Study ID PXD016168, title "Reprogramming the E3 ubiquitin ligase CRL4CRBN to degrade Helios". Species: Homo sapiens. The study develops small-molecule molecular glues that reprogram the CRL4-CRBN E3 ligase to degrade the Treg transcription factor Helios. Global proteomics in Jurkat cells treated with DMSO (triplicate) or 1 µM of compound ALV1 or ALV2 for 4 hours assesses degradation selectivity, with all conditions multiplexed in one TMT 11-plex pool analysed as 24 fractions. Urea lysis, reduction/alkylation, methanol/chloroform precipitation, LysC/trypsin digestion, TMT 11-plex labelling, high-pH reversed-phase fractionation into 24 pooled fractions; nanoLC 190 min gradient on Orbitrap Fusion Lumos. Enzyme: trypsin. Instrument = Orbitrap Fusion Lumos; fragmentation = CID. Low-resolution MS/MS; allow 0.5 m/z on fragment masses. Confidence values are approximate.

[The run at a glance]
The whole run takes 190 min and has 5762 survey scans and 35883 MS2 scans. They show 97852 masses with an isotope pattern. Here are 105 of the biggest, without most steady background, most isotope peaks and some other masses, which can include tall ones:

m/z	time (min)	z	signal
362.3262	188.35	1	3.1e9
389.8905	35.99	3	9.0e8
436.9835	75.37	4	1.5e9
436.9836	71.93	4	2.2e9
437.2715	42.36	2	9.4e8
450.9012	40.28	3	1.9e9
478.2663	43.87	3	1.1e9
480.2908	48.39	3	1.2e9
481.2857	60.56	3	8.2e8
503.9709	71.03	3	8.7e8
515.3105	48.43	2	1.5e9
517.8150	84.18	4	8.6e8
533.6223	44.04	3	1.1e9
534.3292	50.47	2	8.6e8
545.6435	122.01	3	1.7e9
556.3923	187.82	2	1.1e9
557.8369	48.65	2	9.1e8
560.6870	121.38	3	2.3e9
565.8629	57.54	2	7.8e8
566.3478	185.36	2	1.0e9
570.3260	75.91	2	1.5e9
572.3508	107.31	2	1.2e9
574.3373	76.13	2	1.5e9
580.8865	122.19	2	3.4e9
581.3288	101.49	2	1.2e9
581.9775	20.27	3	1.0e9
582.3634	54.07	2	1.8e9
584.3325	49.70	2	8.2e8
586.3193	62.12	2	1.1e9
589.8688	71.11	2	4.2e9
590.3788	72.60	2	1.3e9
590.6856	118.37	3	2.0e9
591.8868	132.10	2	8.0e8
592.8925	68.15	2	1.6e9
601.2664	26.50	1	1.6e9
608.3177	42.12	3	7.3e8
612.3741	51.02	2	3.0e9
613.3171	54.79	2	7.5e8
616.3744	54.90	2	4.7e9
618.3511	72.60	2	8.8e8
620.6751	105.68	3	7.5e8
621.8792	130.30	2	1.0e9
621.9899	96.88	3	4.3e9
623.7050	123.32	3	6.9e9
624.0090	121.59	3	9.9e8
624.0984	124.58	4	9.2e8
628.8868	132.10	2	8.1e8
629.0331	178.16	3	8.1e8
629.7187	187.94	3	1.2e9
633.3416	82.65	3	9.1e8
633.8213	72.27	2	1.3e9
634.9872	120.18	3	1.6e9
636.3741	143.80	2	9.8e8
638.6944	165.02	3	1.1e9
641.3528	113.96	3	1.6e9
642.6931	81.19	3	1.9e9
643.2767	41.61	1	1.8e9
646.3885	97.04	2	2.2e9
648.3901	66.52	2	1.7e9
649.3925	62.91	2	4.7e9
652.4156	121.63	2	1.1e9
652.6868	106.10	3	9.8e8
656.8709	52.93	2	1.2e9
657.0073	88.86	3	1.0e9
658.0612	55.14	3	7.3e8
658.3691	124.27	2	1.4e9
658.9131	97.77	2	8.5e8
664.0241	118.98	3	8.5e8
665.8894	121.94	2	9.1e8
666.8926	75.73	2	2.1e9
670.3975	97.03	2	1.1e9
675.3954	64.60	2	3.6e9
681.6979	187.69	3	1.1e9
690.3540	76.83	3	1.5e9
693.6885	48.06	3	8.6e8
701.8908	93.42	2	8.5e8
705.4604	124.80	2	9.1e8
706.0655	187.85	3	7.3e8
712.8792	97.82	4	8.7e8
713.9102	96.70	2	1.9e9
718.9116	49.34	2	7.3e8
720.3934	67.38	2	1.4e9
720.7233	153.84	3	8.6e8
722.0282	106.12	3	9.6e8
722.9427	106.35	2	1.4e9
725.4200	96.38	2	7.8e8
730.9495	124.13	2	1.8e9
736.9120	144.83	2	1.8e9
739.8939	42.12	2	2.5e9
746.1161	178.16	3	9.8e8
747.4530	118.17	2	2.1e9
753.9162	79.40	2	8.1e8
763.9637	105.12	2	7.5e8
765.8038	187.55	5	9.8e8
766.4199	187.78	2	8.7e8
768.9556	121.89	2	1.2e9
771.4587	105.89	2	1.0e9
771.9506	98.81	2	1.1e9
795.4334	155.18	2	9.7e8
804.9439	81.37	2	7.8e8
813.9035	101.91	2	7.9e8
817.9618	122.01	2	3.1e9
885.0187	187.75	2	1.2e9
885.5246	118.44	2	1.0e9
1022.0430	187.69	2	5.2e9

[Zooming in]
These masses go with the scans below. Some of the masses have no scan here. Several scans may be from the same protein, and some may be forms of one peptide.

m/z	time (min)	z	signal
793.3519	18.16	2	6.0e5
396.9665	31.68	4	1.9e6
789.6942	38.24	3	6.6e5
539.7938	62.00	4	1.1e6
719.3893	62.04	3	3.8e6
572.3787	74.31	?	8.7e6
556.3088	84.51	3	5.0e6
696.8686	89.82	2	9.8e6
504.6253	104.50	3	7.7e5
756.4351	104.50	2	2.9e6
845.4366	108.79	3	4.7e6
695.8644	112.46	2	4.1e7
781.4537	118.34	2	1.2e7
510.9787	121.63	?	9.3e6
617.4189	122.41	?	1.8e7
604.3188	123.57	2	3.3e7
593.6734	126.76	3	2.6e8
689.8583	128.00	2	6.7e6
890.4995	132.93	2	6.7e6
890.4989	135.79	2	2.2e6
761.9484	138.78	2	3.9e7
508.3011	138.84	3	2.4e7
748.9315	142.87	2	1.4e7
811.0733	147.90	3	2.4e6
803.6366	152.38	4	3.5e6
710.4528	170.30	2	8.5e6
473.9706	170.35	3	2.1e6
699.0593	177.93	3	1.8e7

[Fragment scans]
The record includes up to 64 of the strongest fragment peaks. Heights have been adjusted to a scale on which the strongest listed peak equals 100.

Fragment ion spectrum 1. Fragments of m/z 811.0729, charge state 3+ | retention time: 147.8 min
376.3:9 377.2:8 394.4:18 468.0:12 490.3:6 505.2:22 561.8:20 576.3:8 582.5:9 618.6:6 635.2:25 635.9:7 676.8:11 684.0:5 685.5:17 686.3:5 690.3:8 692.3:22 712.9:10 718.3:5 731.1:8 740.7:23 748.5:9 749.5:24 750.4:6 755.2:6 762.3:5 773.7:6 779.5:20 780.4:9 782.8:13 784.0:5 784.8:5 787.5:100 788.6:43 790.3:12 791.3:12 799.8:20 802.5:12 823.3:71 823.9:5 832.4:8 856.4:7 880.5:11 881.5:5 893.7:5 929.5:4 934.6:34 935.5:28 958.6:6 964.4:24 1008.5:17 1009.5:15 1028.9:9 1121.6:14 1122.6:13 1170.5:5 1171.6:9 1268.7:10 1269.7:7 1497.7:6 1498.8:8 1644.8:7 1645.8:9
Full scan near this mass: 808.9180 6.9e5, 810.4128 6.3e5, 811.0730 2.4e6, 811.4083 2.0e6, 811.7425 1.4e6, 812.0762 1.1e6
Suggested sequence: [TMT6plex]-EDFQMQLM[Oxidation]TQFPNAEK[TMT6plex]
Conf.: very high, 99%
Assigned peaks:
376.3 9 y1
377.2 8 n/a
394.4 18 y5(2+)
468.0 12 y6(2+)
490.3 6 n/a
505.2 22 n/a
561.8 20 n/a
576.3 8 y3
582.5 9 y8(2+)
618.6 6 n/a
635.2 25 b8(2+)
635.9 7 n/a
676.8 11 n/a
684.0 5 n/a
685.5 17 b9(2+)
686.3 5 n/a
690.3 8 n/a
692.3 22 n/a
712.9 10 n/a
718.3 5 n/a
731.1 8 n/a
740.7 23 n/a
748.5 9 n/a
749.5 24 b4 or b10(2+)
750.4 6 n/a
755.2 6 n/a
762.3 5 n/a
773.7 6 n/a
779.5 20 n/a
780.4 9 n/a
782.8 13 n/a
784.0 5 n/a
784.8 5 n/a
787.5 100 y5
788.6 43 y5 M+1
790.3 12 n/a
791.3 12 n/a
799.8 20 n/a
802.5 12 n/a
823.3 71 b11(2+)
823.9 5 n/a
832.4 8 n/a
856.4 7 n/a
880.5 11 b5
881.5 5 b5 M+1
893.7 5 n/a
929.5 4 n/a
934.6 34 y6
935.5 28 n/a
958.6 6 n/a
964.4 24 b14(2+)
1008.5 17 b6
1009.5 15 n/a
1028.9 9 n/a
1121.6 14 b7
1122.6 13 n/a
1170.5 5 n/a
1171.6 9 n/a
1268.7 10 b8
1269.7 7 b8 M+1
1497.7 6 b10
1498.8 8 n/a
1644.8 7 b11
1645.8 9 n/a

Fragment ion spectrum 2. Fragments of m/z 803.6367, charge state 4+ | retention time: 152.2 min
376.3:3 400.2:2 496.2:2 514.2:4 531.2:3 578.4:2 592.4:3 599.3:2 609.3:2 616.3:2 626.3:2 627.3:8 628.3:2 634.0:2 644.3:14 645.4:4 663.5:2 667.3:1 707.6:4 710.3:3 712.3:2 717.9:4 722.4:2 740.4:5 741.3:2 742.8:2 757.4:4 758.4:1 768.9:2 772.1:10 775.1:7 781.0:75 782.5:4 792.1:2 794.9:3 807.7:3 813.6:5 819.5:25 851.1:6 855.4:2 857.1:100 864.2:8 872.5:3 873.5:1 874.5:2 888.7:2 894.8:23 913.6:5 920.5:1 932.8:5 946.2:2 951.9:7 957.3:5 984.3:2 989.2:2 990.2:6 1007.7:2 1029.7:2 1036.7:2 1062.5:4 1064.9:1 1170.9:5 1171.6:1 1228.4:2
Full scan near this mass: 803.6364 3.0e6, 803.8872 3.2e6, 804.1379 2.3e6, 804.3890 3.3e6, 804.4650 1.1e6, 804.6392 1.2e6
Suggested sequence: DEDGNILDPDNTSVISLFHAHEEATDK[TMT6plex]
Conf.: very high, 99%
Assigned peaks:
376.3 3 y1
400.2 2 n/a
496.2 2 n/a
514.2 4 b5-17
531.2 3 b5
578.4 2 n/a
592.4 3 y3
599.3 2 n/a
609.3 2 n/a
616.3 2 n/a
626.3 2 n/a
627.3 8 b6-17
628.3 2 b6-17 M+1
634.0 2 y9(2+)
644.3 14 b6
645.4 4 n/a
663.5 2 n/a
667.3 1 n/a
707.6 4 n/a
710.3 3 n/a
712.3 2 n/a
717.9 4 n/a
722.4 2 n/a
740.4 5 b7-17
741.3 2 b7-17 M+1
742.8 2 n/a
757.4 4 b7
758.4 1 b7 M+1
768.9 2 n/a
772.1 10 n/a
775.1 7 n/a
781.0 75 y19(3+)
782.5 4 n/a
792.1 2 n/a
794.9 3 n/a
807.7 3 n/a
813.6 5 n/a
819.5 25 y20(3+)
851.1 6 n/a
855.4 2 n/a
857.1 100 y21(3+)
864.2 8 y13(2+)
872.5 3 b8
873.5 1 b8 M+1
874.5 2 n/a
888.7 2 n/a
894.8 23 y22(3+)
913.6 5 y14(2+)
920.5 1 n/a
932.8 5 n/a
946.2 2 n/a
951.9 7 n/a
957.3 5 y15(2+)
984.3 2 n/a
989.2 2 n/a
990.2 6 n/a
1007.7 2 y16(2+)
1029.7 2 n/a
1036.7 2 n/a
1062.5 4 n/a
1064.9 1 n/a
1170.9 5 n/a
1171.6 1 n/a
1228.4 2 n/a

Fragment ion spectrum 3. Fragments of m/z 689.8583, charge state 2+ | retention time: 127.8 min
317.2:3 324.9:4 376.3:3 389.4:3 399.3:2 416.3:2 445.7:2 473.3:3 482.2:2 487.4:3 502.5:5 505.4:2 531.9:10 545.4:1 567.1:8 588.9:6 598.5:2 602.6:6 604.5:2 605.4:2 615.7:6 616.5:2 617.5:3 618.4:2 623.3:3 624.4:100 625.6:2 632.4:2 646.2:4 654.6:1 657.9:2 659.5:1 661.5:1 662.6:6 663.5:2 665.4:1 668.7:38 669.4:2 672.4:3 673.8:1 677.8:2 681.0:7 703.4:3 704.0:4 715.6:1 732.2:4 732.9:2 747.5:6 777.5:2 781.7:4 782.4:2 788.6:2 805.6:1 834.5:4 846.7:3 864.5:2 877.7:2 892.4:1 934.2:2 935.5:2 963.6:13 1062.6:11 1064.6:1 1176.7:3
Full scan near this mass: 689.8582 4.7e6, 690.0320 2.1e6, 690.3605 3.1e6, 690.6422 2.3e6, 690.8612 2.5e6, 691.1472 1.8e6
Suggested sequence: [TMT6plex]-SGIEMSEVNAL
Conf.: high, 90%
Assigned peaks:
317.2 3 n/a
324.9 4 n/a
376.3 3 n/a
389.4 3 n/a
399.3 2 y4-17
416.3 2 y4
445.7 2 n/a
473.3 3 n/a
482.2 2 n/a
487.4 3 b3
502.5 5 n/a
505.4 2 n/a
531.9 10 n/a
545.4 1 n/a
567.1 8 n/a
588.9 6 n/a
598.5 2 n/a
602.6 6 n/a
604.5 2 n/a
605.4 2 n/a
615.7 6 n/a
616.5 2 n/a
617.5 3 n/a
618.4 2 n/a
623.3 3 n/a
624.4 100 n/a
625.6 2 n/a
632.4 2 y6
646.2 4 n/a
654.6 1 n/a
657.9 2 n/a
659.5 1 n/a
661.5 1 n/a
662.6 6 n/a
663.5 2 n/a
665.4 1 n/a
668.7 38 n/a
669.4 2 n/a
672.4 3 n/a
673.8 1 n/a
677.8 2 n/a
681.0 7 prec-18(2+)
703.4 3 n/a
704.0 4 n/a
715.6 1 n/a
732.2 4 n/a
732.9 2 n/a
747.5 6 b5
777.5 2 n/a
781.7 4 n/a
782.4 2 n/a
788.6 2 n/a
805.6 1 n/a
834.5 4 b6
846.7 3 n/a
864.5 2 n/a
877.7 2 n/a
892.4 1 n/a
934.2 2 n/a
935.5 2 a7
963.6 13 b7
1062.6 11 y10 or b8
1064.6 1 n/a
1176.7 3 b9

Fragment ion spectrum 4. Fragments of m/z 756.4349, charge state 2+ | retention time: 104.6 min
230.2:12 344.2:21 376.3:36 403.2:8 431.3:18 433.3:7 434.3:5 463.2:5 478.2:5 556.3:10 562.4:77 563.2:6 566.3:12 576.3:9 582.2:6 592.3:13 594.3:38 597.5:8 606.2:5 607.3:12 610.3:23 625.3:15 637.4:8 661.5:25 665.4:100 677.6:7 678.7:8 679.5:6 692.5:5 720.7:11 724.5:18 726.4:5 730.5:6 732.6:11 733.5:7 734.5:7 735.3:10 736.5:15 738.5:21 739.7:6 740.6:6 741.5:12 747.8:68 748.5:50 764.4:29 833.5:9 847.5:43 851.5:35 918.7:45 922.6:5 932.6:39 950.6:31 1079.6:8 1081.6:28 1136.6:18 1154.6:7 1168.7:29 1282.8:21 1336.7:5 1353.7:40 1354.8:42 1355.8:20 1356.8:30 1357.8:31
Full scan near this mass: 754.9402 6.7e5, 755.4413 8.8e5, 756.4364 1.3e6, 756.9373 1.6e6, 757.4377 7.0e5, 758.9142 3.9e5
Suggested sequence: [TMT6plex]-NSYAVSVWK[TMT6plex]
Conf.: very high, 99%
Assigned peaks:
230.2 12 n/a
344.2 21 b1
376.3 36 y1
403.2 8 a2
431.3 18 b2
433.3 7 n/a
434.3 5 n/a
463.2 5 n/a
478.2 5 n/a
556.3 10 n/a
562.4 77 y2
563.2 6 y2 M+1
566.3 12 a3
576.3 9 b3-18
582.2 6 n/a
592.3 13 n/a
594.3 38 b3
597.5 8 n/a
606.2 5 n/a
607.3 12 n/a
610.3 23 n/a
625.3 15 n/a
637.4 8 a4
661.5 25 y3
665.4 100 b4
677.6 7 n/a
678.7 8 n/a
679.5 6 n/a
692.5 5 n/a
720.7 11 n/a
724.5 18 n/a
726.4 5 n/a
730.5 6 y4-18
732.6 11 n/a
733.5 7 n/a
734.5 7 n/a
735.3 10 n/a
736.5 15 n/a
738.5 21 n/a
739.7 6 n/a
740.6 6 n/a
741.5 12 n/a
747.8 68 prec-18(2+)
748.5 50 y4
764.4 29 b5
833.5 9 b6-18
847.5 43 y5
851.5 35 b6
918.7 45 y6
922.6 5 a7
932.6 39 b7-18
950.6 31 b7
1079.6 8 n/a
1081.6 28 y7
1136.6 18 b8
1154.6 7 n/a
1168.7 29 y8
1282.8 21 n/a
1336.7 5 n/a
1353.7 40 n/a
1354.8 42 n/a
1355.8 20 n/a
1356.8 30 n/a
1357.8 31 n/a

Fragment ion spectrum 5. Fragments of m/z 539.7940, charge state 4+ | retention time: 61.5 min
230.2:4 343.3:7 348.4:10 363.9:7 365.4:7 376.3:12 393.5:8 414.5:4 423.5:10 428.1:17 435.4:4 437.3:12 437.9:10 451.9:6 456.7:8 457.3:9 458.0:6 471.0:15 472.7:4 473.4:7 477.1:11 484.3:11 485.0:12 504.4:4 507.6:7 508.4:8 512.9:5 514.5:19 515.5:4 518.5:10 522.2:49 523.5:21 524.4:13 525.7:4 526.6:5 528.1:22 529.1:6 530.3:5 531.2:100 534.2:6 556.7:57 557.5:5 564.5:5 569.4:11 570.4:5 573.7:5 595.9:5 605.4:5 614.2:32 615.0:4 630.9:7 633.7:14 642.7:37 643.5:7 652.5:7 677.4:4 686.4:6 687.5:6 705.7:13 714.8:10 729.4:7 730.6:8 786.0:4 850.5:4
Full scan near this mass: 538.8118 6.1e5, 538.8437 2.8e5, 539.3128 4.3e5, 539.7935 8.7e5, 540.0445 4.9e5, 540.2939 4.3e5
Suggested sequence: [TMT6plex]-LPEC[Carbamidomethyl]GSGDGSLQPPRK[TMT6plex]
Conf.: very high, 99%
Assigned peaks:
230.2 4 n/a
343.3 7 b1
348.4 10 n/a
363.9 7 n/a
365.4 7 n/a
376.3 12 y1
393.5 8 n/a
414.5 4 n/a
423.5 10 n/a
428.1 17 n/a
435.4 4 n/a
437.3 12 n/a
437.9 10 n/a
451.9 6 n/a
456.7 8 n/a
457.3 9 n/a
458.0 6 n/a
471.0 15 n/a
472.7 4 n/a
473.4 7 n/a
477.1 11 n/a
484.3 11 y6(2+)
485.0 12 n/a
504.4 4 n/a
507.6 7 n/a
508.4 8 n/a
512.9 5 n/a
514.5 19 n/a
515.5 4 n/a
518.5 10 n/a
522.2 49 n/a
523.5 21 b8(2+)
524.4 13 n/a
525.7 4 n/a
526.6 5 n/a
528.1 22 y7(2+)
529.1 6 n/a
530.3 5 n/a
531.2 100 n/a
534.2 6 n/a
556.7 57 y8(2+)
557.5 5 n/a
564.5 5 n/a
569.4 11 b3
570.4 5 b3 M+1
573.7 5 n/a
595.9 5 n/a
605.4 5 n/a
614.2 32 y9(2+)
615.0 4 n/a
630.9 7 n/a
633.7 14 n/a
642.7 37 y10(2+) or b11-18(2+)
643.5 7 n/a
652.5 7 n/a
677.4 4 n/a
686.4 6 n/a
687.5 6 n/a
705.7 13 n/a
714.8 10 y12(2+)
729.4 7 b4
730.6 8 n/a
786.0 4 n/a
850.5 4 n/a

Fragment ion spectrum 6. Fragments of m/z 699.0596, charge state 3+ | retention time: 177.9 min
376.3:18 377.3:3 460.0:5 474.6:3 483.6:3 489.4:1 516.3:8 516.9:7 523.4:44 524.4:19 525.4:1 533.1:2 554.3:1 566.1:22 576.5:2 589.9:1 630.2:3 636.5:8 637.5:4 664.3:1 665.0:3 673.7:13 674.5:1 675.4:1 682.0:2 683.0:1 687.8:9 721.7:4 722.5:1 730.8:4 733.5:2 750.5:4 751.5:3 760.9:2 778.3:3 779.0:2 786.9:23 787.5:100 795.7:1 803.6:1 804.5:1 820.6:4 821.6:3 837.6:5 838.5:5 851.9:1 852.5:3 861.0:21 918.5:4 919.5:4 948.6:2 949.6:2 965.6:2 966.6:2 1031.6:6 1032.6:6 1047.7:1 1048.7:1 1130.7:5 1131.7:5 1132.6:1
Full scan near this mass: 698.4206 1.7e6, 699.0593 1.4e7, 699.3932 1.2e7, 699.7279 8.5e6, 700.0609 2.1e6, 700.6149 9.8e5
Suggested sequence: [TMT6plex]-VQSMNEIVQSNLFK[TMT6plex]
Conf.: very high, 99%
Assigned peaks:
376.3 18 y1
377.3 3 y1 M+1
460.0 5 n/a
474.6 3 n/a
483.6 3 n/a
489.4 1 n/a
516.3 8 b7(2+) or a3
516.9 7 n/a
523.4 44 y2
524.4 19 y2 M+1
525.4 1 n/a
533.1 2 n/a
554.3 1 n/a
566.1 22 b8(2+)
576.5 2 n/a
589.9 1 n/a
630.2 3 n/a
636.5 8 y3
637.5 4 y3 M+1
664.3 1 n/a
665.0 3 n/a
673.7 13 b10(2+)
674.5 1 n/a
675.4 1 n/a
682.0 2 n/a
683.0 1 n/a
687.8 9 n/a
721.7 4 n/a
722.5 1 n/a
730.8 4 n/a
733.5 2 n/a
750.5 4 y4
751.5 3 n/a
760.9 2 n/a
778.3 3 n/a
779.0 2 n/a
786.9 23 b12(2+)
787.5 100 n/a
795.7 1 n/a
803.6 1 n/a
804.5 1 n/a
820.6 4 n/a
821.6 3 n/a
837.6 5 y5
838.5 5 n/a
851.9 1 n/a
852.5 3 n/a
861.0 21 n/a
918.5 4 b6
919.5 4 n/a
948.6 2 y6-17
949.6 2 y6-17 M+1
965.6 2 y6
966.6 2 n/a
1031.6 6 b7
1032.6 6 n/a
1047.7 1 n/a
1048.7 1 n/a
1130.7 5 b8
1131.7 5 n/a
1132.6 1 n/a

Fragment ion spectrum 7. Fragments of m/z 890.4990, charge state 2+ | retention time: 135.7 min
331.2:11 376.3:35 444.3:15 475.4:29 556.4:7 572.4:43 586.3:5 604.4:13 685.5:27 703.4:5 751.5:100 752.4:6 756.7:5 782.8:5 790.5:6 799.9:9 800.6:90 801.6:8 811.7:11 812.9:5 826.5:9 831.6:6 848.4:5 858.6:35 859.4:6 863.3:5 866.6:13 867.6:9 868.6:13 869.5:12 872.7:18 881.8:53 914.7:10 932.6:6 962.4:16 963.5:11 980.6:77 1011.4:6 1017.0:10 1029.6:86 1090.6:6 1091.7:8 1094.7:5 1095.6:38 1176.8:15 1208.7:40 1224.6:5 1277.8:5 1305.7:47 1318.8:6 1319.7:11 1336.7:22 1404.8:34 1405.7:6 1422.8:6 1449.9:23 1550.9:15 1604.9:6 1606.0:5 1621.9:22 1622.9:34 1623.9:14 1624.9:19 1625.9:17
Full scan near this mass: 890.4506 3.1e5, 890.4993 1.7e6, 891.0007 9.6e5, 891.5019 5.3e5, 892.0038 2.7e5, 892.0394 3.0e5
Suggested sequence: [TMT6plex]-TLQLDNN[Deamidated]FEVK[TMT6plex]
Conf.: very high, 99%
Assigned peaks:
331.2 11 b1
376.3 35 y1
444.3 15 b2
475.4 29 y2
556.4 7 n/a
572.4 43 b3
586.3 5 n/a
604.4 13 y3
685.5 27 b4
703.4 5 n/a
751.5 100 y4
752.4 6 y4 M+1
756.7 5 n/a
782.8 5 n/a
790.5 6 n/a
799.9 9 n/a
800.6 90 b5
801.6 8 b5 M+1
811.7 11 n/a
812.9 5 n/a
826.5 9 n/a
831.6 6 n/a
848.4 5 y5-18
858.6 35 n/a
859.4 6 n/a
863.3 5 n/a
866.6 13 y5
867.6 9 y5 M+1
868.6 13 n/a
869.5 12 n/a
872.7 18 n/a
881.8 53 prec-18(2+)
914.7 10 n/a
932.6 6 n/a
962.4 16 n/a
963.5 11 n/a
980.6 77 y6
1011.4 6 n/a
1017.0 10 n/a
1029.6 86 b7
1090.6 6 n/a
1091.7 8 n/a
1094.7 5 n/a
1095.6 38 y7
1176.8 15 b8
1208.7 40 y8
1224.6 5 n/a
1277.8 5 a9
1305.7 47 b9
1318.8 6 y9-18
1319.7 11 y9-17
1336.7 22 y9
1404.8 34 b10
1405.7 6 b10 M+1
1422.8 6 n/a
1449.9 23 y10
1550.9 15 n/a
1604.9 6 n/a
1606.0 5 n/a
1621.9 22 n/a
1622.9 34 n/a
1623.9 14 n/a
1624.9 19 n/a
1625.9 17 n/a

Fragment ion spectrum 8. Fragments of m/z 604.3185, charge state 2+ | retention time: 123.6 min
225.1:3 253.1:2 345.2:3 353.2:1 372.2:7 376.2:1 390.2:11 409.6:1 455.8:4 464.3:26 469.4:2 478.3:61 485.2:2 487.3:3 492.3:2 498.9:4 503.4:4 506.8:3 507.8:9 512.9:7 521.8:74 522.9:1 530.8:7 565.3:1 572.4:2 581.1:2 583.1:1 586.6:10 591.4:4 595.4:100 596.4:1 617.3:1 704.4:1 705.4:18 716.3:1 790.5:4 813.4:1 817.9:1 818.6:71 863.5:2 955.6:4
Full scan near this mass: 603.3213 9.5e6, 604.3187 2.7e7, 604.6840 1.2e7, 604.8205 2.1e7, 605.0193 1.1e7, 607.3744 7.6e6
Suggested sequence: [TMT6plex]-DFVNLHSF
Conf.: very high, 99%
Assigned peaks:
225.1 3 n/a
253.1 2 n/a
345.2 3 b1
353.2 1 n/a
372.2 7 y3-18
376.2 1 n/a
390.2 11 y3
409.6 1 n/a
455.8 4 n/a
464.3 26 a2
469.4 2 n/a
478.3 61 b6(2+)
485.2 2 n/a
487.3 3 n/a
492.3 2 b2
498.9 4 n/a
503.4 4 y4
506.8 3 n/a
507.8 9 n/a
512.9 7 n/a
521.8 74 b7(2+)
522.9 1 n/a
530.8 7 n/a
565.3 1 n/a
572.4 2 n/a
581.1 2 n/a
583.1 1 n/a
586.6 10 n/a
591.4 4 b3
595.4 100 prec-18(2+)
596.4 1 n/a
617.3 1 n/a
704.4 1 n/a
705.4 18 b4
716.3 1 n/a
790.5 4 a5
813.4 1 n/a
817.9 1 n/a
818.6 71 b5
863.5 2 y7
955.6 4 b6

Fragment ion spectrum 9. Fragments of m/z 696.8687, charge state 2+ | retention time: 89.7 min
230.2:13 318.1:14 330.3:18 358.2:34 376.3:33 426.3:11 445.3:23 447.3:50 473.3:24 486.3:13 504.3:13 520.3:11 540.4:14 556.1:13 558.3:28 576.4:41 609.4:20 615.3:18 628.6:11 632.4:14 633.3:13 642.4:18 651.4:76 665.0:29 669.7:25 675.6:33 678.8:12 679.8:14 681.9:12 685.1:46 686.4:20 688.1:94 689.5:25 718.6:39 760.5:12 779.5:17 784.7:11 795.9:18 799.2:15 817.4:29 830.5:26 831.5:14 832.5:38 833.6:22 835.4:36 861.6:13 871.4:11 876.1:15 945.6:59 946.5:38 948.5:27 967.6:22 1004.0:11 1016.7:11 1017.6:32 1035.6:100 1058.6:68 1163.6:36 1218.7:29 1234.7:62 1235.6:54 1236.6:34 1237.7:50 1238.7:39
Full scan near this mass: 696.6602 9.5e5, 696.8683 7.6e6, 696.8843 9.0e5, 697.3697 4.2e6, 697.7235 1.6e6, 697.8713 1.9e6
Suggested sequence: [TMT6plex]-QSIC[Carbamidomethyl]NLLC[Carbamidomethyl]R
Conf.: very high, 99%
Assigned peaks:
230.2 13 n/a
318.1 14 n/a
330.3 18 a1
358.2 34 b1
376.3 33 n/a
426.3 11 n/a
445.3 23 b2
447.3 50 n/a
473.3 24 n/a
486.3 13 n/a
504.3 13 n/a
520.3 11 n/a
540.4 14 b3-18
556.1 13 n/a
558.3 28 b3
576.4 41 n/a
609.4 20 n/a
615.3 18 n/a
628.6 11 n/a
632.4 14 n/a
633.3 13 n/a
642.4 18 n/a
651.4 76 n/a
665.0 29 n/a
669.7 25 n/a
675.6 33 y5
678.8 12 n/a
679.8 14 n/a
681.9 12 n/a
685.1 46 n/a
686.4 20 n/a
688.1 94 prec-18(2+)
689.5 25 n/a
718.6 39 b4
760.5 12 n/a
779.5 17 n/a
784.7 11 n/a
795.9 18 n/a
799.2 15 n/a
817.4 29 y6-18
830.5 26 n/a
831.5 14 n/a
832.5 38 b5
833.6 22 b5 M+1
835.4 36 y6
861.6 13 n/a
871.4 11 n/a
876.1 15 n/a
945.6 59 b6
946.5 38 b6 M+1
948.5 27 y7
967.6 22 n/a
1004.0 11 n/a
1016.7 11 n/a
1017.6 32 n/a
1035.6 100 y8
1058.6 68 b7
1163.6 36 n/a
1218.7 29 b8
1234.7 62 n/a
1235.6 54 n/a
1236.6 34 n/a
1237.7 50 n/a
1238.7 39 n/a

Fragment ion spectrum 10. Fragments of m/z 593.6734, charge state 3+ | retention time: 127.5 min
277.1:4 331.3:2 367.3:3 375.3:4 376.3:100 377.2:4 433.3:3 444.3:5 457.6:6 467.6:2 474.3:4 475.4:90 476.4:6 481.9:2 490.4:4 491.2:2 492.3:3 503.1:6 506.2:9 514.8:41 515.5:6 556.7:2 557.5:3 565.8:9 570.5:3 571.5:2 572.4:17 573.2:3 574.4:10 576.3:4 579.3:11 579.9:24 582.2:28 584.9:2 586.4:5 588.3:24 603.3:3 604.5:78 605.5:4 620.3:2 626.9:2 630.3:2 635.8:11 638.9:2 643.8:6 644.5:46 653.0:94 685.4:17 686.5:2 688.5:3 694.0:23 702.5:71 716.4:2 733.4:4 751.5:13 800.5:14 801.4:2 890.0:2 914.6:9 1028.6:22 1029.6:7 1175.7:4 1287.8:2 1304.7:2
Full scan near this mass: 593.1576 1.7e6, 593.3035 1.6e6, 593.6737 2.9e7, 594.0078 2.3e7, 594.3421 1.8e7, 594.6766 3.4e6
Relative to scan 7, the neutral mass is about 0.99 Da lighter. Shared peaks include scan 7's b1, b2, b3, b4, b5, y1, y2 and y4.
Suggested sequence: [TMT6plex]-TLQLDNNFEVK[TMT6plex]
Conf.: very high, 99%
Assigned peaks:
277.1 4 n/a
331.3 2 b1
367.3 3 n/a
375.3 4 n/a
376.3 100 y1
377.2 4 y1 M+1
433.3 3 y5(2+)
444.3 5 b2
457.6 6 n/a
467.6 2 n/a
474.3 4 n/a
475.4 90 y2
476.4 6 y2 M+1
481.9 2 n/a
490.4 4 y6(2+)
491.2 2 n/a
492.3 3 n/a
503.1 6 n/a
506.2 9 b7-18(2+) or b7-17(2+)
514.8 41 b7(2+)
515.5 6 n/a
556.7 2 n/a
557.5 3 n/a
565.8 9 n/a
570.5 3 n/a
571.5 2 n/a
572.4 17 b3
573.2 3 b3 M+1
574.4 10 n/a
576.3 4 n/a
579.3 11 b8-18(2+)
579.9 24 n/a
582.2 28 n/a
584.9 2 n/a
586.4 5 y3-18
588.3 24 b8(2+)
603.3 3 n/a
604.5 78 y3 or y8(2+)
605.5 4 n/a
620.3 2 n/a
626.9 2 n/a
630.3 2 n/a
635.8 11 n/a
638.9 2 n/a
643.8 6 b9-18(2+)
644.5 46 n/a
653.0 94 b9(2+)
685.4 17 b4
686.5 2 b4 M+1
688.5 3 n/a
694.0 23 n/a
702.5 71 b10(2+)
716.4 2 n/a
733.4 4 y4-18
751.5 13 y4
800.5 14 b5
801.4 2 b5 M+1
890.0 2 n/a
914.6 9 b6
1028.6 22 b7
1029.6 7 b7 M+1
1175.7 4 b8
1287.8 2 n/a
1304.7 2 b9

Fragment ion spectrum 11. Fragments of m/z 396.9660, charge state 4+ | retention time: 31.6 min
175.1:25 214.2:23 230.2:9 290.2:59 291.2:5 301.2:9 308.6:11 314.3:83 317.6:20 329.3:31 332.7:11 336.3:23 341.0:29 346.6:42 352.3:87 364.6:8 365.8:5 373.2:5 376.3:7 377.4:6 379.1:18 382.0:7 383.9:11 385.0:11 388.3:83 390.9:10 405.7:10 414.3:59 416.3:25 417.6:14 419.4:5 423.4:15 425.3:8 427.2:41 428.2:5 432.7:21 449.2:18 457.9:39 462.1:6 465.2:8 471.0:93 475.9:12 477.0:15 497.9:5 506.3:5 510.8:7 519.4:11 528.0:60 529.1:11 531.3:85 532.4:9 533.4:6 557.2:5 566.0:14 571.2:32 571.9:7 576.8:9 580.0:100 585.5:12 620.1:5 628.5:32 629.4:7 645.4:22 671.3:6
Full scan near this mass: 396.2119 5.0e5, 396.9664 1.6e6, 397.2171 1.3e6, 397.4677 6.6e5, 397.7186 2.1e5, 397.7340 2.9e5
Suggested sequence: [TMT6plex]-VSDNLRPFHDR
Conf.: very high, 99%
Assigned peaks:
175.1 25 y1
214.2 23 y3(2+)
230.2 9 n/a
290.2 59 y2
291.2 5 n/a
301.2 9 n/a
308.6 11 n/a
314.3 83 y7(3+)
317.6 20 n/a
329.3 31 b1
332.7 11 n/a
336.3 23 y5(2+)
341.0 29 n/a
346.6 42 n/a
352.3 87 y8(3+)
364.6 8 n/a
365.8 5 n/a
373.2 5 n/a
376.3 7 n/a
377.4 6 n/a
379.1 18 n/a
382.0 7 n/a
383.9 11 n/a
385.0 11 n/a
388.3 83 a2
390.9 10 n/a
405.7 10 n/a
414.3 59 y6(2+)
416.3 25 b2
417.6 14 n/a
419.4 5 n/a
423.4 15 n/a
425.3 8 n/a
427.2 41 y3
428.2 5 y3 M+1
432.7 21 n/a
449.2 18 n/a
457.9 39 b6(2+)
462.1 6 n/a
465.2 8 n/a
471.0 93 y7(2+)
475.9 12 n/a
477.0 15 n/a
497.9 5 n/a
506.3 5 b7(2+)
510.8 7 n/a
519.4 11 n/a
528.0 60 y8(2+)
529.1 11 n/a
531.3 85 b3
532.4 9 b3 M+1
533.4 6 n/a
557.2 5 n/a
566.0 14 n/a
571.2 32 n/a
571.9 7 n/a
576.8 9 n/a
580.0 100 b8(2+)
585.5 12 y9(2+)
620.1 5 n/a
628.5 32 n/a
629.4 7 n/a
645.4 22 b4
671.3 6 y5

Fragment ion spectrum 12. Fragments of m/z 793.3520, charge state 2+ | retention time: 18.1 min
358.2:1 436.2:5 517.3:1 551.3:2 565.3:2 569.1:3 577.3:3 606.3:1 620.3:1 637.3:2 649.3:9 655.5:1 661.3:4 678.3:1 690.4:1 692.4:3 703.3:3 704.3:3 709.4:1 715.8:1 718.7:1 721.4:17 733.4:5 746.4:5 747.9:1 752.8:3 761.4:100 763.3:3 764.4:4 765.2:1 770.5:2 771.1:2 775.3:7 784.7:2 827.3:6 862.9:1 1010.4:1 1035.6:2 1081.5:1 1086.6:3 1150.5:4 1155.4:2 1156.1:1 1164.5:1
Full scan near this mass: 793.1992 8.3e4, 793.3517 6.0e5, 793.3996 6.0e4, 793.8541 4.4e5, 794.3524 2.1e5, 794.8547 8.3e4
Suggested sequence: [TMT6plex]-QM[Oxidation]AGC[Carbamidomethyl]LEDC[Carbamidomethyl]TR
Conf.: high, 90%
Assigned peaks:
358.2 1 n/a
436.2 5 y3
517.3 1 n/a
551.3 2 y4
565.3 2 n/a
569.1 3 n/a
577.3 3 n/a
606.3 1 n/a
620.3 1 n/a
637.3 2 n/a
649.3 9 n/a
655.5 1 n/a
661.3 4 n/a
678.3 1 n/a
690.4 1 n/a
692.4 3 n/a
703.3 3 n/a
704.3 3 n/a
709.4 1 n/a
715.8 1 n/a
718.7 1 n/a
721.4 17 n/a
733.4 5 n/a
746.4 5 n/a
747.9 1 n/a
752.8 3 n/a
761.4 100 n/a
763.3 3 n/a
764.4 4 n/a
765.2 1 n/a
770.5 2 n/a
771.1 2 n/a
775.3 7 n/a
784.7 2 n/a
827.3 6 n/a
862.9 1 n/a
1010.4 1 n/a
1035.6 2 n/a
1081.5 1 n/a
1086.6 3 n/a
1150.5 4 b8
1155.4 2 n/a
1156.1 1 n/a
1164.5 1 n/a

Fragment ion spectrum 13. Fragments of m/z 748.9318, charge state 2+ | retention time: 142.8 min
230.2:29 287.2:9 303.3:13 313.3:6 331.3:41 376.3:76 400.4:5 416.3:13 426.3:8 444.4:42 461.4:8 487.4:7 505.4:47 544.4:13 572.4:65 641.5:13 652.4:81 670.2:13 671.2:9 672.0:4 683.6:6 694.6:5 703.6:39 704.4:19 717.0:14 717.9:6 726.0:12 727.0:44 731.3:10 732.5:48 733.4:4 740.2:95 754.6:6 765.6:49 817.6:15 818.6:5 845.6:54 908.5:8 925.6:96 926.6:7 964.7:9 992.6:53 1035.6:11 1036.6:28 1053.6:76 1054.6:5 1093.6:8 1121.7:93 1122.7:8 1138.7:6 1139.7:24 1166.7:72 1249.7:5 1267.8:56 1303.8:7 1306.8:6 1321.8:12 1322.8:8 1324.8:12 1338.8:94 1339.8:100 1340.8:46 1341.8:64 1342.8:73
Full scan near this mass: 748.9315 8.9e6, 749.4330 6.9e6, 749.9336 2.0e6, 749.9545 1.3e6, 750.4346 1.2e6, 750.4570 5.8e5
Suggested sequence: [TMT6plex]-TLQC[Carbamidomethyl]LFEK[TMT6plex]
Conf.: very high, 99%
Assigned peaks:
230.2 29 n/a
287.2 9 n/a
303.3 13 a1
313.3 6 n/a
331.3 41 b1
376.3 76 y1
400.4 5 n/a
416.3 13 a2
426.3 8 b2-18
444.4 42 b2
461.4 8 n/a
487.4 7 y2-18
505.4 47 y2
544.4 13 a3
572.4 65 b3
641.5 13 n/a
652.4 81 y3
670.2 13 n/a
671.2 9 n/a
672.0 4 n/a
683.6 6 n/a
694.6 5 n/a
703.6 39 n/a
704.4 19 n/a
717.0 14 n/a
717.9 6 n/a
726.0 12 n/a
727.0 44 n/a
731.3 10 n/a
732.5 48 b4
733.4 4 b4 M+1
740.2 95 prec-18(2+)
754.6 6 n/a
765.6 49 y4
817.6 15 a5
818.6 5 n/a
845.6 54 b5
908.5 8 y5-17
925.6 96 y5
926.6 7 y5 M+1
964.7 9 a6
992.6 53 b6
1035.6 11 y6-18
1036.6 28 y6-17
1053.6 76 y6
1054.6 5 y6 M+1
1093.6 8 a7
1121.7 93 b7
1122.7 8 b7 M+1
1138.7 6 n/a
1139.7 24 n/a
1166.7 72 y7
1249.7 5 n/a
1267.8 56 n/a
1303.8 7 n/a
1306.8 6 n/a
1321.8 12 n/a
1322.8 8 n/a
1324.8 12 n/a
1338.8 94 n/a
1339.8 100 n/a
1340.8 46 n/a
1341.8 64 n/a
1342.8 73 n/a

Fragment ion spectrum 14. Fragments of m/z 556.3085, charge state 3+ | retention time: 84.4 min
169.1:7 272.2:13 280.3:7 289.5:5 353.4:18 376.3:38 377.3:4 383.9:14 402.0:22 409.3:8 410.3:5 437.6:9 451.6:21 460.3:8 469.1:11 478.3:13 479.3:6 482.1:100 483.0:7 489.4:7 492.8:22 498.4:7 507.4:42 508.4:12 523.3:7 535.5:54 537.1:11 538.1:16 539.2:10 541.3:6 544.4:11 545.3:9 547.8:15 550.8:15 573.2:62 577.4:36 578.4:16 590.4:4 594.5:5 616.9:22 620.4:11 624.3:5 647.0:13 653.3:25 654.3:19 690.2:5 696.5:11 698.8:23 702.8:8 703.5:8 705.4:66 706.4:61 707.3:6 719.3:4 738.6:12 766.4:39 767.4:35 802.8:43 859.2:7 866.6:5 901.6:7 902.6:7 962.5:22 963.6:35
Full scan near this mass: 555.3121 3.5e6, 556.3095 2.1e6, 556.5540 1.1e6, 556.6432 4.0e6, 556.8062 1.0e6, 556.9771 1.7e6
Suggested sequence: [TMT6plex]-FTVQPVLDEHPR
Conf.: very high, 99%
Assigned peaks:
169.1 7 n/a
272.2 13 y2
280.3 7 n/a
289.5 5 n/a
353.4 18 b4(2+)
376.3 38 n/a
377.3 4 b1
383.9 14 y6(2+)
402.0 22 n/a
409.3 8 y3
410.3 5 n/a
437.6 9 n/a
451.6 21 b6(2+)
460.3 8 b2-18
469.1 11 n/a
478.3 13 b2
479.3 6 n/a
482.1 100 y8(2+)
483.0 7 n/a
489.4 7 n/a
492.8 22 n/a
498.4 7 n/a
507.4 42 n/a
508.4 12 n/a
523.3 7 n/a
535.5 54 n/a
537.1 11 n/a
538.1 16 n/a
539.2 10 n/a
541.3 6 n/a
544.4 11 n/a
545.3 9 n/a
547.8 15 n/a
550.8 15 n/a
573.2 62 n/a
577.4 36 b3
578.4 16 b3 M+1
590.4 4 n/a
594.5 5 n/a
616.9 22 n/a
620.4 11 n/a
624.3 5 n/a
647.0 13 n/a
653.3 25 y5
654.3 19 n/a
690.2 5 n/a
696.5 11 n/a
698.8 23 b10(2+)
702.8 8 n/a
703.5 8 n/a
705.4 66 b4
706.4 61 n/a
707.3 6 n/a
719.3 4 n/a
738.6 12 n/a
766.4 39 y6
767.4 35 n/a
802.8 43 n/a
859.2 7 n/a
866.6 5 n/a
901.6 7 b6
902.6 7 n/a
962.5 22 y8
963.6 35 n/a

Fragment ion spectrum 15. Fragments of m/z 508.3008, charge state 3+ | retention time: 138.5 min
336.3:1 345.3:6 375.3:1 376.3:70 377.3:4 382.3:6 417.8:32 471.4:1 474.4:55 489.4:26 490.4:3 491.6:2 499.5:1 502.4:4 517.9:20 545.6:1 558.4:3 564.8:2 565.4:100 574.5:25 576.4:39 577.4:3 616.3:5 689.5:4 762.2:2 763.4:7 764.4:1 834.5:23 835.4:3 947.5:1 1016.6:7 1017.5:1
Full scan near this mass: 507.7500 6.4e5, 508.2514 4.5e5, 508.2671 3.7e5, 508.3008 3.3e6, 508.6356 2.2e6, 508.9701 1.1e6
Suggested sequence: [TMT6plex]-DAAEFAISIK[TMT6plex]
Conf.: very high, 99%
Assigned peaks:
336.3 1 n/a
345.3 6 n/a
375.3 1 n/a
376.3 70 y1
377.3 4 y1 M+1
382.3 6 b5(2+)
417.8 32 b6(2+)
471.4 1 n/a
474.4 55 b7(2+)
489.4 26 y2
490.4 3 y2 M+1
491.6 2 n/a
499.5 1 n/a
502.4 4 prec-18(3+)
517.9 20 b8(2+)
545.6 1 n/a
558.4 3 y3-18
564.8 2 n/a
565.4 100 b9-18(2+)
574.5 25 b9(2+)
576.4 39 y3
577.4 3 y3 M+1
616.3 5 b4
689.5 4 y4
762.2 2 n/a
763.4 7 b5
764.4 1 b5 M+1
834.5 23 b6
835.4 3 b6 M+1
947.5 1 b7
1016.6 7 b8-18
1017.5 1 b8-18 M+1

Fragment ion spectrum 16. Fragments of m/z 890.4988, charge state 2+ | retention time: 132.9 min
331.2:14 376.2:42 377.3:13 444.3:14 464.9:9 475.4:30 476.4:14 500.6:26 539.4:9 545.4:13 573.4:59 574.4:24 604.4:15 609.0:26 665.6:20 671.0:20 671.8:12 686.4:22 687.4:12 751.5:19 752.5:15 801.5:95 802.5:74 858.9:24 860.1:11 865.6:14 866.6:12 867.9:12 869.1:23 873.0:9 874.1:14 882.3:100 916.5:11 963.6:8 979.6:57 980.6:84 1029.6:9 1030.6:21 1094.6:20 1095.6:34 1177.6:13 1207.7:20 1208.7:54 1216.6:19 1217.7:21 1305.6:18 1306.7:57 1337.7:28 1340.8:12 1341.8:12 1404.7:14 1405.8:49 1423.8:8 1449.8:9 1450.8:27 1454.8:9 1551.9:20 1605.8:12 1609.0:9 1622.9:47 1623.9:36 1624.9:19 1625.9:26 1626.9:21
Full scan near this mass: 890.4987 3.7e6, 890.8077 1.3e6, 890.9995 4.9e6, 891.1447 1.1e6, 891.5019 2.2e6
The same precursor as scan 7, but 3 min earlier. A modification may sit on another residue here, which would move the fragments between the two sites. The peaks in common include that scan's b7, b9, b10, y1, y2, y3, y4 and y10.
Suggested sequence: [TMT6plex]-TLQ[Deamidated]LDNNFEVK[TMT6plex]
Conf.: very high, 99%
Assigned peaks:
331.2 14 b1
376.2 42 y1
377.3 13 y1 M+1
444.3 14 b2
464.9 9 n/a
475.4 30 y2
476.4 14 n/a
500.6 26 n/a
539.4 9 n/a
545.4 13 a3
573.4 59 b3
574.4 24 b3 M+1
604.4 15 y3
609.0 26 n/a
665.6 20 n/a
671.0 20 n/a
671.8 12 n/a
686.4 22 b4
687.4 12 b4 M+1
751.5 19 y4
752.5 15 n/a
801.5 95 b5
802.5 74 n/a
858.9 24 n/a
860.1 11 n/a
865.6 14 y5
866.6 12 n/a
867.9 12 n/a
869.1 23 n/a
873.0 9 n/a
874.1 14 n/a
882.3 100 n/a
916.5 11 n/a
963.6 8 n/a
979.6 57 y6
980.6 84 n/a
1029.6 9 b7
1030.6 21 n/a
1094.6 20 y7
1095.6 34 n/a
1177.6 13 n/a
1207.7 20 y8
1208.7 54 n/a
1216.6 19 n/a
1217.7 21 n/a
1305.6 18 b9
1306.7 57 n/a
1337.7 28 n/a
1340.8 12 n/a
1341.8 12 n/a
1404.7 14 b10
1405.8 49 n/a
1423.8 8 n/a
1449.8 9 y10
1450.8 27 n/a
1454.8 9 n/a
1551.9 20 n/a
1605.8 12 n/a
1609.0 9 n/a
1622.9 47 n/a
1623.9 36 n/a
1624.9 19 n/a
1625.9 26 n/a
1626.9 21 n/a

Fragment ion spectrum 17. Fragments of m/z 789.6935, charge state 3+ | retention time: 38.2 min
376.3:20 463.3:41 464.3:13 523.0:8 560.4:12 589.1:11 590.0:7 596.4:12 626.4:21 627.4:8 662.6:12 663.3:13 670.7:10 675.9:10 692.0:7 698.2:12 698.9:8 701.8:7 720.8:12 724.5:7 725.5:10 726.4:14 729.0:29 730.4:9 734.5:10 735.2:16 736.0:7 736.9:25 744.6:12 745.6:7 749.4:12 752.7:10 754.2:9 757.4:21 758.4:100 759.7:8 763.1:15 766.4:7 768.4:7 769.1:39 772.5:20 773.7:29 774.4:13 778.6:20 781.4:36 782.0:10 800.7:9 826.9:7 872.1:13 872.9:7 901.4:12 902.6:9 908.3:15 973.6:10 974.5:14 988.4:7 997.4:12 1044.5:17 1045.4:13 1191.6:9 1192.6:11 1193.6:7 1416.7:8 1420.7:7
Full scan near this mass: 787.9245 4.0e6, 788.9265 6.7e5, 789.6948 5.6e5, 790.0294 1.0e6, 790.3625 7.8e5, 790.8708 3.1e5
Suggested sequence: [TMT6plex]-SGLNEDQAM[Oxidation]M[Oxidation]QDC[Carbamidomethyl]YSK[TMT6plex]
Conf.: very high, 99%
Assigned peaks:
376.3 20 y1
463.3 41 y2
464.3 13 y2 M+1
523.0 8 b8(2+)
560.4 12 n/a
589.1 11 n/a
590.0 7 n/a
596.4 12 b9(2+)
626.4 21 y3
627.4 8 y3 M+1
662.6 12 y8(2+)
663.3 13 n/a
670.7 10 n/a
675.9 10 n/a
692.0 7 n/a
698.2 12 y9(2+)
698.9 8 n/a
701.8 7 n/a
720.8 12 n/a
724.5 7 n/a
725.5 10 n/a
726.4 14 n/a
729.0 29 n/a
730.4 9 b5
734.5 10 n/a
735.2 16 n/a
736.0 7 n/a
736.9 25 n/a
744.6 12 n/a
745.6 7 n/a
749.4 12 n/a
752.7 10 n/a
754.2 9 n/a
757.4 21 n/a
758.4 100 n/a
759.7 8 n/a
763.1 15 n/a
766.4 7 n/a
768.4 7 y4-18
769.1 39 n/a
772.5 20 n/a
773.7 29 n/a
774.4 13 n/a
778.6 20 n/a
781.4 36 n/a
782.0 10 n/a
800.7 9 n/a
826.9 7 n/a
872.1 13 n/a
872.9 7 n/a
901.4 12 y5
902.6 9 y5 M+1
908.3 15 n/a
973.6 10 b7
974.5 14 n/a
988.4 7 y14-18(2+)
997.4 12 y14(2+)
1044.5 17 b8
1045.4 13 b8 M+1
1191.6 9 b9
1192.6 11 n/a
1193.6 7 n/a
1416.7 8 n/a
1420.7 7 n/a

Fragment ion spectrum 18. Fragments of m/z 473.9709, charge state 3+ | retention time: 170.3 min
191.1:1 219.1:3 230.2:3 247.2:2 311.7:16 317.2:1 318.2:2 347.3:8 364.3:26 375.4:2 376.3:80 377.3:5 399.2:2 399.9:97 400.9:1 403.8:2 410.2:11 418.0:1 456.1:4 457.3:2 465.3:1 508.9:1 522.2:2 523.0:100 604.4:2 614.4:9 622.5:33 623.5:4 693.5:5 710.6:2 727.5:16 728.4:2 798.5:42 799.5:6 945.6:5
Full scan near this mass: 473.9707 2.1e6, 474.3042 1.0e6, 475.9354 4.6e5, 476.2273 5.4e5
Suggested sequence: [TMT6plex]-ELAAIAFVK[TMT6plex]
Conf.: very high, 99%
Assigned peaks:
191.1 1 n/a
219.1 3 n/a
230.2 3 n/a
247.2 2 n/a
311.7 16 y3(2+)
317.2 1 n/a
318.2 2 n/a
347.3 8 y4(2+)
364.3 26 b5(2+)
375.4 2 n/a
376.3 80 y1
377.3 5 y1 M+1
399.2 2 n/a
399.9 97 b6(2+)
400.9 1 n/a
403.8 2 n/a
410.2 11 n/a
418.0 1 n/a
456.1 4 n/a
457.3 2 n/a
465.3 1 n/a
508.9 1 n/a
522.2 2 n/a
523.0 100 b8(2+)
604.4 2 y3-18
614.4 9 b4
622.5 33 y3
623.5 4 y3 M+1
693.5 5 y4
710.6 2 n/a
727.5 16 b5
728.4 2 b5 M+1
798.5 42 b6
799.5 6 b6 M+1
945.6 5 b7

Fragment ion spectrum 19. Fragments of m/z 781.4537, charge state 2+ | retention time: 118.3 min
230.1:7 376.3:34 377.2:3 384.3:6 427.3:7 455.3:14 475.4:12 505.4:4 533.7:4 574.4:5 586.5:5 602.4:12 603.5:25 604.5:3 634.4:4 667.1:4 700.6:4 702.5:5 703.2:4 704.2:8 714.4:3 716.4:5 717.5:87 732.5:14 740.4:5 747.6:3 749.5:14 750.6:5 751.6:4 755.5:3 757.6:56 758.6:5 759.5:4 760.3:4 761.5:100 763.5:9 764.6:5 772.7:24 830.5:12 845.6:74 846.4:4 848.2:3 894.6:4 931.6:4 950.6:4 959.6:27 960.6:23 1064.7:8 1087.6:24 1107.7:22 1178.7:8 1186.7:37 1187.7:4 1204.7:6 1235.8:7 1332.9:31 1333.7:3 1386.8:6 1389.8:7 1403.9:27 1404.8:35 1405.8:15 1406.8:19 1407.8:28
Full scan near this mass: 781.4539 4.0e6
Suggested sequence: [TMT6plex]-PGAFDLEQVK[TMT6plex]
Conf.: very high, 99%
Assigned peaks:
230.1 7 n/a
376.3 34 y1
377.2 3 y1 M+1
384.3 6 b2
427.3 7 a3
455.3 14 b3
475.4 12 y2
505.4 4 n/a
533.7 4 n/a
574.4 5 a4
586.5 5 y3-17
602.4 12 b4
603.5 25 y3
604.5 3 y3 M+1
634.4 4 n/a
667.1 4 n/a
700.6 4 n/a
702.5 5 n/a
703.2 4 n/a
704.2 8 n/a
714.4 3 y4-18
716.4 5 n/a
717.5 87 b5
732.5 14 y4
740.4 5 n/a
747.6 3 n/a
749.5 14 n/a
750.6 5 n/a
751.6 4 n/a
755.5 3 n/a
757.6 56 n/a
758.6 5 n/a
759.5 4 n/a
760.3 4 n/a
761.5 100 n/a
763.5 9 n/a
764.6 5 n/a
772.7 24 prec-18(2+)
830.5 12 b6
845.6 74 y5
846.4 4 y5 M+1
848.2 3 n/a
894.6 4 n/a
931.6 4 a7
950.6 4 n/a
959.6 27 b7
960.6 23 y6
1064.7 8 n/a
1087.6 24 b8
1107.7 22 y7
1178.7 8 y8
1186.7 37 b9
1187.7 4 b9 M+1
1204.7 6 n/a
1235.8 7 y9
1332.9 31 n/a
1333.7 3 n/a
1386.8 6 n/a
1389.8 7 n/a
1403.9 27 n/a
1404.8 35 n/a
1405.8 15 n/a
1406.8 19 n/a
1407.8 28 n/a

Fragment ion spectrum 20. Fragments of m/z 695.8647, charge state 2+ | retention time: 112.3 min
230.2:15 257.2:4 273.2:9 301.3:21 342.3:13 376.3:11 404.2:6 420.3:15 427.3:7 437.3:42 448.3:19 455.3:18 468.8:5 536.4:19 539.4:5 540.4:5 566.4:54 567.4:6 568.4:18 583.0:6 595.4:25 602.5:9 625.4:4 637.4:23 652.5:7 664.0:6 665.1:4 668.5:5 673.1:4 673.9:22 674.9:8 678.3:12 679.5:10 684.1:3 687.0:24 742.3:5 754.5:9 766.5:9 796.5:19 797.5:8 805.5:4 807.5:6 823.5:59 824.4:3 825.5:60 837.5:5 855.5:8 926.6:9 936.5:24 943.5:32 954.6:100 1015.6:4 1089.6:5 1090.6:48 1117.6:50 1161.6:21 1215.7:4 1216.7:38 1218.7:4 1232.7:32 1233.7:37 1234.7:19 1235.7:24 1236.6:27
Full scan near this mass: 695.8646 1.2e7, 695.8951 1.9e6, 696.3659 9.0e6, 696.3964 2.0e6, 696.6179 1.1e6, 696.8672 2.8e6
Suggested sequence: [TMT6plex]-AFFTEEYVR
Conf.: very high, 99%
Assigned peaks:
230.2 15 n/a
257.2 4 y2-17
273.2 9 a1
301.3 21 b1
342.3 13 n/a
376.3 11 n/a
404.2 6 n/a
420.3 15 a2 or y3-17
427.3 7 n/a
437.3 42 y3
448.3 19 b2
455.3 18 n/a
468.8 5 n/a
536.4 19 n/a
539.4 5 n/a
540.4 5 n/a
566.4 54 y4
567.4 6 n/a
568.4 18 n/a
583.0 6 n/a
595.4 25 b3
602.5 9 n/a
625.4 4 n/a
637.4 23 n/a
652.5 7 n/a
664.0 6 n/a
665.1 4 n/a
668.5 5 a4
673.1 4 n/a
673.9 22 n/a
674.9 8 n/a
678.3 12 n/a
679.5 10 n/a
684.1 3 n/a
687.0 24 prec-18(2+)
742.3 5 n/a
754.5 9 n/a
766.5 9 n/a
796.5 19 y6
797.5 8 y6 M+1
805.5 4 n/a
807.5 6 b5-18
823.5 59 n/a
824.4 3 n/a
825.5 60 b5
837.5 5 n/a
855.5 8 n/a
926.6 9 n/a
936.5 24 b6-18
943.5 32 y7
954.6 100 b6
1015.6 4 n/a
1089.6 5 a7
1090.6 48 y8
1117.6 50 b7
1161.6 21 n/a
1215.7 4 n/a
1216.7 38 b8
1218.7 4 n/a
1232.7 32 n/a
1233.7 37 n/a
1234.7 19 n/a
1235.7 24 n/a
1236.6 27 n/a

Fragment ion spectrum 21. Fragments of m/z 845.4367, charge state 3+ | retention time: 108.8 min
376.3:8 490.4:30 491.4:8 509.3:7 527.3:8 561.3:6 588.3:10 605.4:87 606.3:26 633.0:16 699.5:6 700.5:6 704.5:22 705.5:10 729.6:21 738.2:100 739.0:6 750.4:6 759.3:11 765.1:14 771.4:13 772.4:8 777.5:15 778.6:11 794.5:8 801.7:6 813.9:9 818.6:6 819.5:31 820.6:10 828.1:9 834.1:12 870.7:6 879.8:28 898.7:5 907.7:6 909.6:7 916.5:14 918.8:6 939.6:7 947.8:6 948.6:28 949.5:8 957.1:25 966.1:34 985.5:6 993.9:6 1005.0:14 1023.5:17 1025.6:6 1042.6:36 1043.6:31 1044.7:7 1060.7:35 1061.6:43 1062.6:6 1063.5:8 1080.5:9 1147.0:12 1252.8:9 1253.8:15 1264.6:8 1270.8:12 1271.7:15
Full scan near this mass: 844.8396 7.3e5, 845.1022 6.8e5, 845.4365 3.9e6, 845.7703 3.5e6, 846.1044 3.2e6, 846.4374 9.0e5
Suggested sequence: EIGNLLHPSVPISNDEDVDNK[TMT6plex]
Conf.: very high, 99%
Assigned peaks:
376.3 8 y1
490.4 30 y2
491.4 8 y2 M+1
509.3 7 b5-18
527.3 8 b5
561.3 6 n/a
588.3 10 y3-17
605.4 87 y3
606.3 26 y3 M+1
633.0 16 n/a
699.5 6 n/a
700.5 6 n/a
704.5 22 y4
705.5 10 y4 M+1
729.6 21 n/a
738.2 100 y11(2+)
739.0 6 n/a
750.4 6 n/a
759.3 11 n/a
765.1 14 y19(3+)
771.4 13 n/a
772.4 8 n/a
777.5 15 b7
778.6 11 n/a
794.5 8 n/a
801.7 6 n/a
813.9 9 n/a
818.6 6 n/a
819.5 31 y5
820.6 10 y5 M+1
828.1 9 n/a
834.1 12 n/a
870.7 6 n/a
879.8 28 y14(2+)
898.7 5 n/a
907.7 6 n/a
909.6 7 n/a
916.5 14 n/a
918.8 6 n/a
939.6 7 n/a
947.8 6 n/a
948.6 28 y6
949.5 8 y6 M+1
957.1 25 n/a
966.1 34 n/a
985.5 6 n/a
993.9 6 n/a
1005.0 14 y16(2+)
1023.5 17 n/a
1025.6 6 n/a
1042.6 36 b10-18
1043.6 31 n/a
1044.7 7 n/a
1060.7 35 b10
1061.6 43 n/a
1062.6 6 n/a
1063.5 8 y7
1080.5 9 b20(2+)
1147.0 12 y19(2+)
1252.8 9 b12-18
1253.8 15 b12-17
1264.6 8 y9
1270.8 12 b12
1271.7 15 n/a

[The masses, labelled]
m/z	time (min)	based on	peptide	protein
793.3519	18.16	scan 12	[TMT6plex]-QM[Oxidation]AGC[Carbamidomethyl]LEDC[Carbamidomethyl]TR	POLRMT
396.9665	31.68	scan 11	[TMT6plex]-VSDNLRPFHDR	DOCK2
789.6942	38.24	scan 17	[TMT6plex]-SGLNEDQAM[Oxidation]M[Oxidation]QDC[Carbamidomethyl]YSK[TMT6plex]	SMG1
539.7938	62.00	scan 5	[TMT6plex]-LPEC[Carbamidomethyl]GSGDGSLQPPRK[TMT6plex]	POLRMT
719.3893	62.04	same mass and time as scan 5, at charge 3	[TMT6plex]-LPEC[Carbamidomethyl]GSGDGSLQPPRK[TMT6plex]	POLRMT
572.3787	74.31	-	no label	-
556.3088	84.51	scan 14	[TMT6plex]-FTVQPVLDEHPR	DOCK2
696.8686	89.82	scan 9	[TMT6plex]-QSIC[Carbamidomethyl]NLLC[Carbamidomethyl]R	SMG1
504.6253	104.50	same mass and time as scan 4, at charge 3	[TMT6plex]-NSYAVSVWK[TMT6plex]	SMG1
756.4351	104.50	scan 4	[TMT6plex]-NSYAVSVWK[TMT6plex]	SMG1
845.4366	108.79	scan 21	EIGNLLHPSVPISNDEDVDNK[TMT6plex]	SARS1
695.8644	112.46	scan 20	[TMT6plex]-AFFTEEYVR	DOCK2
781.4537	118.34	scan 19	[TMT6plex]-PGAFDLEQVK[TMT6plex]	POLRMT
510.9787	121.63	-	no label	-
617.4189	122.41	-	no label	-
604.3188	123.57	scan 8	[TMT6plex]-DFVNLHSF	VAV1
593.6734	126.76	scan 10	[TMT6plex]-TLQLDNNFEVK[TMT6plex]	PRPF19
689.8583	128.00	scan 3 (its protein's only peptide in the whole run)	[TMT6plex]-SGIEMSEVNAL	PEX2 (rests on one peptide)
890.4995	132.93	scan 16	[TMT6plex]-TLQ[Deamidated]LDNNFEVK[TMT6plex]	PRPF19
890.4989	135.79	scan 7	[TMT6plex]-TLQLDNN[Deamidated]FEVK[TMT6plex]	PRPF19
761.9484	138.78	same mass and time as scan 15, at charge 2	[TMT6plex]-DAAEFAISIK[TMT6plex]	VAV1
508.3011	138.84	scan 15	[TMT6plex]-DAAEFAISIK[TMT6plex]	VAV1
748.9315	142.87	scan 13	[TMT6plex]-TLQC[Carbamidomethyl]LFEK[TMT6plex]	POLRMT
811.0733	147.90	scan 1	[TMT6plex]-EDFQMQLM[Oxidation]TQFPNAEK[TMT6plex]	DOCK2
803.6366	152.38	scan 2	DEDGNILDPDNTSVISLFHAHEEATDK[TMT6plex]	DOCK2
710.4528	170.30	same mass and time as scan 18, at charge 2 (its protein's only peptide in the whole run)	[TMT6plex]-ELAAIAFVK[TMT6plex]	FHIP2A (or a close relative) (rests on one peptide)
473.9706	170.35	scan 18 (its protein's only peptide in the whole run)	[TMT6plex]-ELAAIAFVK[TMT6plex]	FHIP2A (or a close relative) (rests on one peptide)
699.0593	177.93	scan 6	[TMT6plex]-VQSMNEIVQSNLFK[TMT6plex]	DOCK2

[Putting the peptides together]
- Scans 1, 2, 6, 11, 14 and 20: 6 peptides of Dedicator of cytokinesis protein 2 (DOCK2, Q92608). These scans cover residues 167-193, 836-849, 1372-1387, 1409-1420, 1549-1557 and 1591-1601 of its 1830 residues.
- Scans 4, 9 and 17: 3 peptides of Serine/threonine-protein kinase SMG1 (SMG1, Q96Q15). These scans cover residues 1839-1847, 1917-1932 and 3606-3614 of its 3661 residues.
- Scans 5, 12, 13 and 19: 4 peptides of DNA-directed RNA polymerase, mitochondrial (POLRMT, O00411). These scans cover residues 91-106, 170-180, 395-402 and 1214-1223 of its 1230 residues.
- Scans 8 and 15: 2 peptides of Proto-oncogene vav (VAV1, P15498). These scans cover residues 445-452 and 701-710 of its 845 residues.